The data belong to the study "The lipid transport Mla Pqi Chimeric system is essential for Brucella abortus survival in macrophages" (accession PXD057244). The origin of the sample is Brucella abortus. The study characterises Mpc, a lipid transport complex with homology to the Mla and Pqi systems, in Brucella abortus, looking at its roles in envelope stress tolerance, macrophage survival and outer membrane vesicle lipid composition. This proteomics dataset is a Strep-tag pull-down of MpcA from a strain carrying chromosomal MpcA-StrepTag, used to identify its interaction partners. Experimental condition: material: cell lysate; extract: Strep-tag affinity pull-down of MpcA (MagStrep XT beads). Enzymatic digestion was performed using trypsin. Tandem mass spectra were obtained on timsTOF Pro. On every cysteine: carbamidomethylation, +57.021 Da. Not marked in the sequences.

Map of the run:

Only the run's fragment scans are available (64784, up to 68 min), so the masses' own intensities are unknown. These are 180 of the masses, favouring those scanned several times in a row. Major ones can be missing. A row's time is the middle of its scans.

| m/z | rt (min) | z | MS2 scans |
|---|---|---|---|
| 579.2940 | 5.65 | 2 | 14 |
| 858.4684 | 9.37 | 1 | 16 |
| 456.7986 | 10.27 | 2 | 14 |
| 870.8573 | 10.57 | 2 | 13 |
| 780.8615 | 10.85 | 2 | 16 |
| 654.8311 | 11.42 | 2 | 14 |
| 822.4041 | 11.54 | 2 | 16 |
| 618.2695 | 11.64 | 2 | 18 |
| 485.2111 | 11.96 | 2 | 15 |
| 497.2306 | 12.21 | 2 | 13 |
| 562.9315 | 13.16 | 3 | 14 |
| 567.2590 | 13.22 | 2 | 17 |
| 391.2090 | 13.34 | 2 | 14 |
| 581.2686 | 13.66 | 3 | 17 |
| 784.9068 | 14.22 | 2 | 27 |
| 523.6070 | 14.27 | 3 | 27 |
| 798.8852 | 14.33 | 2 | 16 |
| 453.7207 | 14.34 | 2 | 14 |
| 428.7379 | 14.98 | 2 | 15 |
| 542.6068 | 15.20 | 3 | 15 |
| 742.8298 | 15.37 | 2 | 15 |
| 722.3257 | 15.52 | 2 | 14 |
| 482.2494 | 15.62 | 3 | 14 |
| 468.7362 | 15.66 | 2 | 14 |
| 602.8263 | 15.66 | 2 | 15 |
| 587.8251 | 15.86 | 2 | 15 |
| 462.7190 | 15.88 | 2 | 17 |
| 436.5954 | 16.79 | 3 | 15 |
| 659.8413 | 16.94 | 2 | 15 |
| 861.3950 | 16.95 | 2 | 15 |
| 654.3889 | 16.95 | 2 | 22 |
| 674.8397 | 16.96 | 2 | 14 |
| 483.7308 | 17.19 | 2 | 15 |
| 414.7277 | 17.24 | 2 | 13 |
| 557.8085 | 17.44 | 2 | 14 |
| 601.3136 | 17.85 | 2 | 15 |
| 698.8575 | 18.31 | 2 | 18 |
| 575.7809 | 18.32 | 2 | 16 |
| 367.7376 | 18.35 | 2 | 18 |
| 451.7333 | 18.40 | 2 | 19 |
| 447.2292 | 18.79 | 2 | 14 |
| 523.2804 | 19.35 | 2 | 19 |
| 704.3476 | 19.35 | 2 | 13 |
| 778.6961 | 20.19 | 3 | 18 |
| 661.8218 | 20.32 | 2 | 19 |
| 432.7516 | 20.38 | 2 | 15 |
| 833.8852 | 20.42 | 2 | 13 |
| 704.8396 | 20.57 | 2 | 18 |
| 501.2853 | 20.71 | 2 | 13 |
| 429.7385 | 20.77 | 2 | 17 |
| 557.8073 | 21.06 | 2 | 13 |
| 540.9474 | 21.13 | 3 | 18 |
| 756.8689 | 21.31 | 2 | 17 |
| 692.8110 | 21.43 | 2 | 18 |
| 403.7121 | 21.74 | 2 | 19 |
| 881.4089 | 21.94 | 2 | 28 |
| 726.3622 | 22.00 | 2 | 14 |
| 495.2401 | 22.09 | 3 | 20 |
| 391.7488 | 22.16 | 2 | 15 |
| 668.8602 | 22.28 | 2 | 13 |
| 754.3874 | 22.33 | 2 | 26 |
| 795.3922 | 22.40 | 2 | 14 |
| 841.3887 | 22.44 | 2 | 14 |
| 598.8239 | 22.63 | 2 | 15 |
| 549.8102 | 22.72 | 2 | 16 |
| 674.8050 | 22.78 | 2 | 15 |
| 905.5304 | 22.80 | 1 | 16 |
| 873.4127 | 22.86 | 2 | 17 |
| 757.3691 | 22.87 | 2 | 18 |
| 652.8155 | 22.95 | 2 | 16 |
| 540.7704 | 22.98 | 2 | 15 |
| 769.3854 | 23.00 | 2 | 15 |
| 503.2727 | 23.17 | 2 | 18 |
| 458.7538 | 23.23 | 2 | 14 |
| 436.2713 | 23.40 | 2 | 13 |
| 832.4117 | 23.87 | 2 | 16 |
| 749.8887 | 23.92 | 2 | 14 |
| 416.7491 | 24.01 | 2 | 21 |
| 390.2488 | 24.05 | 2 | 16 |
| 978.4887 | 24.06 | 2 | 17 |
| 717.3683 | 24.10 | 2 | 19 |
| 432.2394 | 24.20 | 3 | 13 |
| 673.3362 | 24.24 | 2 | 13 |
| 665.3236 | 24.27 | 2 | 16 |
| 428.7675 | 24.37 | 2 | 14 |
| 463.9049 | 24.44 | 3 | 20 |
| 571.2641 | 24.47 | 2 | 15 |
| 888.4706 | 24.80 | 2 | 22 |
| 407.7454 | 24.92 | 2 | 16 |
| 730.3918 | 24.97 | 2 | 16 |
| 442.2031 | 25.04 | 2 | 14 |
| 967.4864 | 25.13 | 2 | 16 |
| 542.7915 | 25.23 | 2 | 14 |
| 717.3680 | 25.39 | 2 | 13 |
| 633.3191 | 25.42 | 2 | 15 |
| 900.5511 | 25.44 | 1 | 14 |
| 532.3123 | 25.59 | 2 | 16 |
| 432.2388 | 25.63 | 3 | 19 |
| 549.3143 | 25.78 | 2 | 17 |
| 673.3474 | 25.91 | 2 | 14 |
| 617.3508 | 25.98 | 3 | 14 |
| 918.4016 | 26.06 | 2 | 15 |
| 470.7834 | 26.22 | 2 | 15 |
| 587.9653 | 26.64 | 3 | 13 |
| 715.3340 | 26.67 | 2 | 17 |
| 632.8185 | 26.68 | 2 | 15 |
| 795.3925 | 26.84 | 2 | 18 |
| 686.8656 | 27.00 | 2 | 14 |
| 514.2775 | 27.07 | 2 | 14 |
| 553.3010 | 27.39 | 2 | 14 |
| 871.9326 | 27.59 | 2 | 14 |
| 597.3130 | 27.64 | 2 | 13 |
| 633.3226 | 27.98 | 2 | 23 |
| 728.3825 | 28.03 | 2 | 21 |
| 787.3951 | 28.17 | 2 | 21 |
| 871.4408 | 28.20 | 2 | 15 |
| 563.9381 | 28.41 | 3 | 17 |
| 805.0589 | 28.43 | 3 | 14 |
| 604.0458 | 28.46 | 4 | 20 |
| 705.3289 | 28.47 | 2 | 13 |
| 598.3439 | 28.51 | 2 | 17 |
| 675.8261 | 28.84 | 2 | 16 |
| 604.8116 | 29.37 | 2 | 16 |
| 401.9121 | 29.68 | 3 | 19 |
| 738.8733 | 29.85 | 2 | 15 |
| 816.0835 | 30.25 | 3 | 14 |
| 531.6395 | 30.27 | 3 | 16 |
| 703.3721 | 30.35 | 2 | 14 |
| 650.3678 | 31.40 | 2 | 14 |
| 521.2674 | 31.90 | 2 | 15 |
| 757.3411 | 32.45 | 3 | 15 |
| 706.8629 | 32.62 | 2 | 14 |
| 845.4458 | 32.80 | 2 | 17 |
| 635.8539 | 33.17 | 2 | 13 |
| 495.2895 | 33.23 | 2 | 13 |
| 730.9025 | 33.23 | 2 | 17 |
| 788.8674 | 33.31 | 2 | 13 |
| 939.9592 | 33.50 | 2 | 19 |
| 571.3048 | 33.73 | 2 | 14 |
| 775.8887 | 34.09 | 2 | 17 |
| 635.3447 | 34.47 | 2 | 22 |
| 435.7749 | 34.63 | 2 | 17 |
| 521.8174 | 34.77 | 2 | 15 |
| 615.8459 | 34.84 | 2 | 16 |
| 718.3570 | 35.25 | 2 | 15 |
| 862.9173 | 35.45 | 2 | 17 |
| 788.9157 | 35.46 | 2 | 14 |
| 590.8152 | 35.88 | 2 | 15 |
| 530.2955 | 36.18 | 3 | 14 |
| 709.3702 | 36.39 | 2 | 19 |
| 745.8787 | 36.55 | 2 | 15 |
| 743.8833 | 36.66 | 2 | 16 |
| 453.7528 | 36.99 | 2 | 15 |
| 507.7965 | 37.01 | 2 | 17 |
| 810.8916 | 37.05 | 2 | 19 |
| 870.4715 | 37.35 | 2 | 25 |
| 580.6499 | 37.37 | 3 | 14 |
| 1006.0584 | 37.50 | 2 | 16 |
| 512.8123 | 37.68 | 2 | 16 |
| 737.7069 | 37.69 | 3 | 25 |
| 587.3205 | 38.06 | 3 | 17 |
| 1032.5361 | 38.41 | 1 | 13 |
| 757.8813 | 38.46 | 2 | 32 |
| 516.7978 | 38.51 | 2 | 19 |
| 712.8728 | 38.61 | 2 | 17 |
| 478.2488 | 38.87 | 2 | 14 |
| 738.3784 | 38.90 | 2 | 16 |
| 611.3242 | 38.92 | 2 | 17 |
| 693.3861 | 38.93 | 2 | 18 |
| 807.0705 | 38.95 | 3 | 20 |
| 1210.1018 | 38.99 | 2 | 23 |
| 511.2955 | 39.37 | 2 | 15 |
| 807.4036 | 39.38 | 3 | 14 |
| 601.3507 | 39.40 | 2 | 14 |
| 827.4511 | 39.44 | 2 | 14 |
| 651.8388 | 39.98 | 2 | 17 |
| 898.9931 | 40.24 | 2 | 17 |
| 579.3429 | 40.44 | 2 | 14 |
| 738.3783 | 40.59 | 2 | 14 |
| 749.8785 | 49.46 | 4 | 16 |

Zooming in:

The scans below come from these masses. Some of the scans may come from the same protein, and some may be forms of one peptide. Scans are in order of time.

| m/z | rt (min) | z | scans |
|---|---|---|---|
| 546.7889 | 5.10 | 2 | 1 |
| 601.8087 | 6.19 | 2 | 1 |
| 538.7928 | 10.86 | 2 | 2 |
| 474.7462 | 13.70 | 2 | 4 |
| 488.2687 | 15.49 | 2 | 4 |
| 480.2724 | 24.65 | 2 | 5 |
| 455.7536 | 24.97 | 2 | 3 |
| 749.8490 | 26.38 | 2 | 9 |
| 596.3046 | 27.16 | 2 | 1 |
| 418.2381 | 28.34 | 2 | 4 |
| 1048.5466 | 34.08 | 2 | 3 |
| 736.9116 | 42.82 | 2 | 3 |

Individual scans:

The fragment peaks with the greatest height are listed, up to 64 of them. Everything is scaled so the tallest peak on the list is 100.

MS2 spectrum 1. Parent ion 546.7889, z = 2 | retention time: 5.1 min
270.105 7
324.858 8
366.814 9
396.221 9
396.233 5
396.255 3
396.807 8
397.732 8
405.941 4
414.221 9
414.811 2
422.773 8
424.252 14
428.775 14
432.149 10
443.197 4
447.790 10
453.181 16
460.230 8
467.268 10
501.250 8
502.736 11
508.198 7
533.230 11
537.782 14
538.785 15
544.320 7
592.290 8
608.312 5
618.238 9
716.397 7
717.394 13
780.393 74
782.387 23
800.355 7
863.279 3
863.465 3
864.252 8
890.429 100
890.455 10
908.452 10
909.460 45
Annotation:
608.312,y5
780.393,y7
908.452,y8
716.397,y7-CH4SO
890.429,y8-H2O
396.221,b4-H2O
467.268,b5-H2O
800.355,b8-H2O
537.782,p-H2O 2+
Best hit: AIQTADAM(ox)KK
Confidence: high, 90%
From: Urease subunit alpha 2 (ureC2, Q57CE8)

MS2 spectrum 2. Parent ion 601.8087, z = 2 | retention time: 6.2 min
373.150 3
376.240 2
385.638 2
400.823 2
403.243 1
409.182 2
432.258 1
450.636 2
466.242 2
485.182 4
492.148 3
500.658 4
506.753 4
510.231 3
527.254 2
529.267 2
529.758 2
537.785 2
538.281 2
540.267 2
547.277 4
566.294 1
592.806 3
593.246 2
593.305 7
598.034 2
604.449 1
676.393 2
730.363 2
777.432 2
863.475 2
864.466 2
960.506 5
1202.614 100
Annotation:
432.258,y4
547.277,y5
863.475,y8
960.506,y9
537.785,y10 2+
566.294,y11 2+
529.267,y5-H2O
409.182,b5-H2O
510.231,b6-H2O
592.806,p-H2O 2+
593.305,p-NH3 2+
1202.614,p
Best hit: AGNPSTKDGVTR
Confidence: very high, 99%
From: Urease subunit alpha 2 (ureC2, Q57CE8)

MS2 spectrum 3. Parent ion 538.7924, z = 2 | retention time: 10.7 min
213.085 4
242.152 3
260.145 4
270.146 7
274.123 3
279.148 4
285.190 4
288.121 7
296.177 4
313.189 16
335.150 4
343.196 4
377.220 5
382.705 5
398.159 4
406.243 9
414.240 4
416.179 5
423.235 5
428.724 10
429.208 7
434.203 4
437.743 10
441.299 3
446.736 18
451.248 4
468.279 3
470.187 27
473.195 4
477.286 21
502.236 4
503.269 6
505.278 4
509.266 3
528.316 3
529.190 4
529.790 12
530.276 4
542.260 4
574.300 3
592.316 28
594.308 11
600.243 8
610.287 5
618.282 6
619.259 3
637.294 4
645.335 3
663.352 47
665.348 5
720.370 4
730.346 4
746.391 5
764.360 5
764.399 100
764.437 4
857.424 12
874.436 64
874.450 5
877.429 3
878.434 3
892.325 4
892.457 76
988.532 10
Against scan 1, this peptide measures about 15.99 Da lighter. Shifted by that mass: scan 1's y5 to 592.316, y7 to 764.399, y8 to 892.457.
Annotation:
406.243,y3
477.286,y4
592.316,y5
663.352,y6
764.399,y7
382.705,y7 2+
892.457,y8
446.736,y8 2+
503.269,y9 2+
313.189,b3
414.240,b4
574.300,y5-H2O
645.335,y6-H2O
746.391,y7-H2O
874.450,y8-H2O
988.532,y9-NH3
285.190,a3
529.790,p-H2O 2+
530.276,p-NH3 2+
242.152,internal IQ
260.145,internal MK
288.121,internal TAD
343.196,internal IQT
416.179,internal QTAD
Best hit: AIQTADAMKK
Confidence: very high, 99%
From: Urease subunit alpha 2 (ureC2, Q57CE8)

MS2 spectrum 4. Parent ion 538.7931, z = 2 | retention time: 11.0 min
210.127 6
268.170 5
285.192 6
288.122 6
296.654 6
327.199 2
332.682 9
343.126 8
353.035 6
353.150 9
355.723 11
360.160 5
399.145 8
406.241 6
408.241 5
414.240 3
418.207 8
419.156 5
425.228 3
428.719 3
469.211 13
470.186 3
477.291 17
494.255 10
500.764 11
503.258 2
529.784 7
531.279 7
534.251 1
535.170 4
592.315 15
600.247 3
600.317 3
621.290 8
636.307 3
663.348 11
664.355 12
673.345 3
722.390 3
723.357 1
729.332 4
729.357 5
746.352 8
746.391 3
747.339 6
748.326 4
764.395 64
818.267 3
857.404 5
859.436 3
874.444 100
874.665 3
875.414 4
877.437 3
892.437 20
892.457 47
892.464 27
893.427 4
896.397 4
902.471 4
Same precursor as scan 3 and at about the same time. Shared peaks include scan 3's b4, y3, y4, y5, y6, y7 and y8.
Annotation:
406.241,y3
477.291,y4
592.315,y5
296.654,y5 2+
663.348,y6
764.395,y7
892.457,y8
414.240,b4
746.391,y7-H2O
874.444,y8-H2O
875.414,y8-NH3
285.192,a3
529.784,p-H2O 2+
Best hit: AIQTADAMKK
Confidence: very high, 99%
From: Urease subunit alpha 2 (ureC2, Q57CE8)

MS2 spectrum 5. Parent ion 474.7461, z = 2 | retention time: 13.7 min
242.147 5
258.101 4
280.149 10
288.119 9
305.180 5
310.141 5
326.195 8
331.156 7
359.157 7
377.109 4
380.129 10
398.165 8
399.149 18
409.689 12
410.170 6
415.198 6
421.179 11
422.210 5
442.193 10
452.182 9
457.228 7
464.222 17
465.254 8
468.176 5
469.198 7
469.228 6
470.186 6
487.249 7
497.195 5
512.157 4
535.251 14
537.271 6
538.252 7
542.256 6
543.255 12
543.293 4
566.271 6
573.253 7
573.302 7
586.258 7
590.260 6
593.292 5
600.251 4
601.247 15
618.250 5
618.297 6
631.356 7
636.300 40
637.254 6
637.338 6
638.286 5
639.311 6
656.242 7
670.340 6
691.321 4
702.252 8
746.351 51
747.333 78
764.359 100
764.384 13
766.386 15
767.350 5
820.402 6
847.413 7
Compared with scan 3, the neutral mass is about 128.09 Da lighter. Moved by the same mass: scan 3's y5 to 464.222 (y4 here), y6 to 535.251 (y5 here), y7 to 636.300 (y6 here), y8 to 764.359 (y7 here).
Annotation:
464.222,y4
535.251,y5
636.300,y6
764.359,y7
618.297,y6-H2O
310.141,y6-NH3 2+
746.351,y7-H2O
747.333,y7-NH3
288.119,internal TAD
359.157,internal TADA
Best hit: AIQTADAMK
Confidence: very high, 99%
From: Urease subunit alpha 2 (ureC2, Q57CE8)

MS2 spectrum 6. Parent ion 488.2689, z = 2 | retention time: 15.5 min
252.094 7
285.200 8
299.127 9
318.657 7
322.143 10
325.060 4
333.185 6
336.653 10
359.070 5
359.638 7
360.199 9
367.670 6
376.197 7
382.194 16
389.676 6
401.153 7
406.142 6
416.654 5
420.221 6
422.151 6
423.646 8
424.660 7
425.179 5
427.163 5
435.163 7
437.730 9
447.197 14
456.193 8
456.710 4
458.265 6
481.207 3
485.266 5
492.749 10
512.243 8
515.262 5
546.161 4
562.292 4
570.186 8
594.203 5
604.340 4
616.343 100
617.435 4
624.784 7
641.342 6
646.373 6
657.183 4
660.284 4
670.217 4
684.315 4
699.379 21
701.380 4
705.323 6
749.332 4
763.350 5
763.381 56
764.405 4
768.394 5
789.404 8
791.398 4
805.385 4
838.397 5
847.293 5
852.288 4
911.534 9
Annotation:
333.185,y3
420.221,y4
616.343,y6
763.381,y7
382.194,y7 2+
360.199,b3
699.379,y7-CH4SO
Best hit: LVM(ox)PVSGTR
Confidence: very high, 98%
From: Urease subunit alpha 2 (ureC2, Q57CE8)

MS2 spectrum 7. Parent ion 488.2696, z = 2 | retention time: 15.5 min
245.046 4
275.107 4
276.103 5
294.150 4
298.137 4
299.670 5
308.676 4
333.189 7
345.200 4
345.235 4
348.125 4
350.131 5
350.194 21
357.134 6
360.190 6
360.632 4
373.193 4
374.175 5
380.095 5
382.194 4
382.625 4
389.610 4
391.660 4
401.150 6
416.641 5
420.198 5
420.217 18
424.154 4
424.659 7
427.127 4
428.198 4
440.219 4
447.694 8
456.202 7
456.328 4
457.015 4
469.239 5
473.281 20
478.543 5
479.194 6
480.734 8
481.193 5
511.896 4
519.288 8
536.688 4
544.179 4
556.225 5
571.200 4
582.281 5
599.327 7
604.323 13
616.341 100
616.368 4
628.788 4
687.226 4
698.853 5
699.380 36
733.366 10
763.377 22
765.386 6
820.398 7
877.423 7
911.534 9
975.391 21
The same precursor as scan 6 and at about the same time. The peaks in common include that scan's b3, y3, y4, y6, y7 and y7 2+.
Annotation:
333.189,y3
420.217,y4
519.288,y5
616.341,y6
308.676,y6 2+
763.377,y7
382.194,y7 2+
360.190,b3
299.670,y6-H2O 2+
699.380,y7-CH4SO
350.194,y7-CH4SO 2+
373.193,y7-H2O 2+
Best hit: LVM(ox)PVSGTR
Confidence: very high, 99%
From: Urease subunit alpha 2 (ureC2, Q57CE8)

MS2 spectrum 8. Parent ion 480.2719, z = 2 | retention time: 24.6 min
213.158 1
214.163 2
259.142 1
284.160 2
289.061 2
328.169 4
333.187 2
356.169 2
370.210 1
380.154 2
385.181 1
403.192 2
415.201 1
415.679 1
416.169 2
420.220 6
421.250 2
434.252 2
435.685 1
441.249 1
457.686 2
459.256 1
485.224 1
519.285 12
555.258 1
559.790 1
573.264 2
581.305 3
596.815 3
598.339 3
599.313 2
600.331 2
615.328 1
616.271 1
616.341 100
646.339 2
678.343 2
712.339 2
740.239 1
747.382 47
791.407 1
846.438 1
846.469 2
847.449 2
Against scan 6, the neutral mass is about 15.99 Da lighter. Shared peaks include that scan's y3, y4 and y6. Shifted by that mass: that scan's y7 to 747.382.
Annotation:
333.187,y3
420.220,y4
519.285,y5
616.341,y6
747.382,y7
846.438,y8
213.158,b2
441.249,b4
259.142,y2-NH3
403.192,y4-NH3
598.339,y6-H2O
599.313,y6-NH3
284.160,internal PVS
328.169,internal VMP
415.201,internal MPVS
Best hit: LVMPVSGTR
Confidence: very high, 99%
From: Urease subunit alpha 2 (ureC2, Q57CE8)

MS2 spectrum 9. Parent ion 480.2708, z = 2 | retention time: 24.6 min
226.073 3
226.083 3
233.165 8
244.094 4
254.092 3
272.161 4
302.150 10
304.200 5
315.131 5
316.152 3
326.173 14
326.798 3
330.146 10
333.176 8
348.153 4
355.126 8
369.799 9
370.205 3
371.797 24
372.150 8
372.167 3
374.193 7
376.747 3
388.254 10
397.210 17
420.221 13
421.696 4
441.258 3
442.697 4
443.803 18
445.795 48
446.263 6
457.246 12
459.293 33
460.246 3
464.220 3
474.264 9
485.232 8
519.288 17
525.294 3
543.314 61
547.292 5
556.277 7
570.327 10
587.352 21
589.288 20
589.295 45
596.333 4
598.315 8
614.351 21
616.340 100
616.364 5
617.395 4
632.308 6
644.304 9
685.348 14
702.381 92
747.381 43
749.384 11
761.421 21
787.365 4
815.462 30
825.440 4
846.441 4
The same precursor as scan 8 and at about the same time. Recurring here: that scan's b4, y4, y5, y6, y7 and y8.
Annotation:
420.221,y4
519.288,y5
616.340,y6
747.381,y7
374.193,y7 2+
846.441,y8
441.258,b4
Best hit: LVMPVSGTR
Confidence: very high, 99%
From: Urease subunit alpha 2 (ureC2, Q57CE8)

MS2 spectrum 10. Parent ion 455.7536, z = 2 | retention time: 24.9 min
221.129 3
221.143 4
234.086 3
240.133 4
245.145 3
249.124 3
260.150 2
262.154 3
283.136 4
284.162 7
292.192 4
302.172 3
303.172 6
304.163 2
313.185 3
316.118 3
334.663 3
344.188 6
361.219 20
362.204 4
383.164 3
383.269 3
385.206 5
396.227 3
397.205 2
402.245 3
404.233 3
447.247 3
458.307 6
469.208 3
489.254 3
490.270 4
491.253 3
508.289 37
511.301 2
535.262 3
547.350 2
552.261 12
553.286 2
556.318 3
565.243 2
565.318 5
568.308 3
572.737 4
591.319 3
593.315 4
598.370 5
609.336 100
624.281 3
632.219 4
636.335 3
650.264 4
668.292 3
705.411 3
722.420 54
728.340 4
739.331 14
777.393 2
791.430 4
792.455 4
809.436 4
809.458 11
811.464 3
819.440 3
Annotation:
262.154,y2
361.219,y3
508.289,y4
609.336,y5
722.420,y6
809.458,y7
302.172,b3
344.188,y3-NH3
490.270,y4-H2O
591.319,y5-H2O
396.227,y7-H2O 2+
284.162,b3-H2O
385.206,b4-H2O
447.247,p-NH3 2+
221.129,internal TF-CO
249.124,internal TF
Best hit: TSITFVSR
Confidence: very high, 99%
From: Urease subunit alpha 2 (ureC2, Q57CE8)

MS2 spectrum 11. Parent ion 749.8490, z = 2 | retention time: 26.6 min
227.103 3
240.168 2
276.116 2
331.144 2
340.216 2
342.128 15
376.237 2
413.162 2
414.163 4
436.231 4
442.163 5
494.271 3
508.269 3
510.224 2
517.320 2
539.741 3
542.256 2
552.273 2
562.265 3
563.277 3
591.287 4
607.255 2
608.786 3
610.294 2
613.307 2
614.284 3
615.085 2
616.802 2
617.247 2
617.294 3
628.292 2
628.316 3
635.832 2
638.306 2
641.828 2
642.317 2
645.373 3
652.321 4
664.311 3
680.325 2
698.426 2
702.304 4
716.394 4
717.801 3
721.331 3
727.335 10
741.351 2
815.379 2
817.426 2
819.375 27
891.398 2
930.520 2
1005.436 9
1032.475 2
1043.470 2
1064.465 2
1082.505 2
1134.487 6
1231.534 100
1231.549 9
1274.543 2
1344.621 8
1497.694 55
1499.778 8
Annotation:
436.231,y3
819.375,y7
1005.436,y9
1134.487,y10
1231.534,y11
1344.621,y12
721.331,y13 2+
680.325,b7
240.168,a3
227.103,internal PE
342.128,internal PED
Best hit: GPLPEDAPGNDNFR
Confidence: very high, 99%
From: Urease subunit alpha 2 (ureC2, Q57CE8)

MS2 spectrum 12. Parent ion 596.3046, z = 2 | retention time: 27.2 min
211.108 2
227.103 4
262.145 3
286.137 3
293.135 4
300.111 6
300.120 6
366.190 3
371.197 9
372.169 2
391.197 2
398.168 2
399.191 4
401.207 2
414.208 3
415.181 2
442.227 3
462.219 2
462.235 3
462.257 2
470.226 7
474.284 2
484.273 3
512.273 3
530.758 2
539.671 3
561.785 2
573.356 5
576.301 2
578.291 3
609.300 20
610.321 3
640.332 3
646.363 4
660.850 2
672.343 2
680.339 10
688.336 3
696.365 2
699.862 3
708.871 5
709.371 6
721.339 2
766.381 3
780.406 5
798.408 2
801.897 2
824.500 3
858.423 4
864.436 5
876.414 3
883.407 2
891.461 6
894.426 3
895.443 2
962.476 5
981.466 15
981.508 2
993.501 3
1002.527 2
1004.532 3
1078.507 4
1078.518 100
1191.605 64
Annotation:
391.197,y3
462.235,y4
609.300,y5
680.339,y6
894.426,y8
981.466,y9
1078.518,y10
512.273,b5
876.414,y8-H2O
530.758,y10-H2O 2+
1191.605,p
300.120,internal PSD
399.191,internal PSDV
470.226,internal PSDVA
Best hit: IPSDVAFAESR
Confidence: very high, 99%
From: Urease subunit alpha 2 (ureC2, Q57CE8)

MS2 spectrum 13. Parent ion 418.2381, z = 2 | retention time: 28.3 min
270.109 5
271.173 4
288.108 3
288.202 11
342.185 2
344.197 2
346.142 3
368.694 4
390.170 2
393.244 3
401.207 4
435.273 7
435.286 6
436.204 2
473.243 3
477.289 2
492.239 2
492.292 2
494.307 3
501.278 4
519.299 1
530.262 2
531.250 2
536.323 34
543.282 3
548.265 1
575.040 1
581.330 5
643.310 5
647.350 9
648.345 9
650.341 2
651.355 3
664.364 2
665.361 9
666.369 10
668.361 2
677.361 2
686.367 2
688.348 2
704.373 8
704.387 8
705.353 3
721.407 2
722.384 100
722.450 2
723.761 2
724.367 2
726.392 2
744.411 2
Annotation:
288.202,y2
435.273,y3
536.323,y4
665.361,y5
722.384,y6
401.207,b4
548.265,b5
271.173,y2-NH3
519.299,y4-NH3
647.350,y5-H2O
648.345,y5-NH3
704.373,y6-H2O
705.353,y6-NH3
530.262,b5-H2O
Best hit: LGETFLR
Confidence: very high, 99%
From: Urease subunit alpha 2 (ureC2, Q57CE8)

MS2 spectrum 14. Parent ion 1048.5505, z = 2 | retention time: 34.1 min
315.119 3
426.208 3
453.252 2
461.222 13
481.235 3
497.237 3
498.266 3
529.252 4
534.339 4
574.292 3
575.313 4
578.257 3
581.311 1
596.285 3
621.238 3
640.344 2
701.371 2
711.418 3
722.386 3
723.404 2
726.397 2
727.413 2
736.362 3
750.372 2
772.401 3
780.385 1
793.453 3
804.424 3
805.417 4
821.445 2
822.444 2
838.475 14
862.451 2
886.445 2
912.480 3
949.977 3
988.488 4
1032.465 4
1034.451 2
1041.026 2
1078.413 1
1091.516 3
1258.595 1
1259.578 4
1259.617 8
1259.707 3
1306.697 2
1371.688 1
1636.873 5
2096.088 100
Annotation:
461.222,y4
574.292,y5
772.401,y7
886.445,y8
1258.595,y12
1371.688,y13
498.266,b5
838.475,b8
529.252,y10-NH3 2+
481.235,b5-NH3
821.445,b8-NH3
Best hit: VVGQNNILPSSTNPTLPCGK
Confidence: high, 90%
From: Urease subunit alpha 2 (ureC2, Q57CE8)

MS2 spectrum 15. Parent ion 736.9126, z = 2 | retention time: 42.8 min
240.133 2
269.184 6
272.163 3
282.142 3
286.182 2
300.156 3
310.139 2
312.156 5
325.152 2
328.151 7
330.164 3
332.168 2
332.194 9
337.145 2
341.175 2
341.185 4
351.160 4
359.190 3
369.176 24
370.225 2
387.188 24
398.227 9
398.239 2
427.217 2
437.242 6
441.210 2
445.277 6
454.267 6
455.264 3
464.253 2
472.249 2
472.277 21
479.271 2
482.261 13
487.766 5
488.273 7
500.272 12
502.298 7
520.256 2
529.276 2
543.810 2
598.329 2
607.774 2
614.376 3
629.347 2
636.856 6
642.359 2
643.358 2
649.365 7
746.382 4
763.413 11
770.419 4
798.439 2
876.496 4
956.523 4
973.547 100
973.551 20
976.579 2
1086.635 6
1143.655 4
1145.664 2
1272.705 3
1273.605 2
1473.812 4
Annotation:
332.194,y3
445.277,y4
502.298,y5
649.365,y6
763.413,y7
876.496,y8
973.547,y9
1086.635,y10
1143.655,y11
1272.705,y12
636.856,y12 2+
330.164,b3
387.188,b4
500.272,b5
746.382,y7-NH3
956.523,y9-NH3
312.156,b3-H2O
369.176,b4-H2O
482.261,b5-H2O
359.190,a4
472.277,a5
300.156,internal IEG
529.276,internal PINFG
642.359,internal PINFGI
Best hit: SIEGLPINFGIQGK
Confidence: very high, 99%
From: Urease subunit alpha 2 (ureC2, Q57CE8)

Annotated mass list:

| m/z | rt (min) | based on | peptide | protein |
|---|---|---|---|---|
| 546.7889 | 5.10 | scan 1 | AIQTADAM(ox)KK | ureC2 |
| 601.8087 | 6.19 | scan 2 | AGNPSTKDGVTR | ureC2 |
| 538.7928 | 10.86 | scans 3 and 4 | AIQTADAMKK | ureC2 |
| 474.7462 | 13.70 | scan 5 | AIQTADAMK | ureC2 |
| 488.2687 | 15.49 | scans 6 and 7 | LVM(ox)PVSGTR | ureC2 |
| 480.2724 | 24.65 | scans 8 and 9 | LVMPVSGTR | ureC2 |
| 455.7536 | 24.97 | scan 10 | TSITFVSR | ureC2 |
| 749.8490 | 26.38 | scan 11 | GPLPEDAPGNDNFR | ureC2 |
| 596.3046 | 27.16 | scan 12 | IPSDVAFAESR | ureC2 |
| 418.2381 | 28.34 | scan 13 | LGETFLR | ureC2 |
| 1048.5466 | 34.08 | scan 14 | VVGQNNILPSSTNPTLPCGK | ureC2 |
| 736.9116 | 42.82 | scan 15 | SIEGLPINFGIQGK | ureC2 |

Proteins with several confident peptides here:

- Scans 1, 2, 3, 4, 5, 6, 7, 8, 9, 10, 11, 12, 13, 14 and 15: 10 peptides of Urease subunit alpha 2 (ureC2, Q57CE8). These scans cover residues 103-114, 189-202, 293-312, 332-342, 373-389, 392-405, 493-500 and 516-524 of its 573 residues.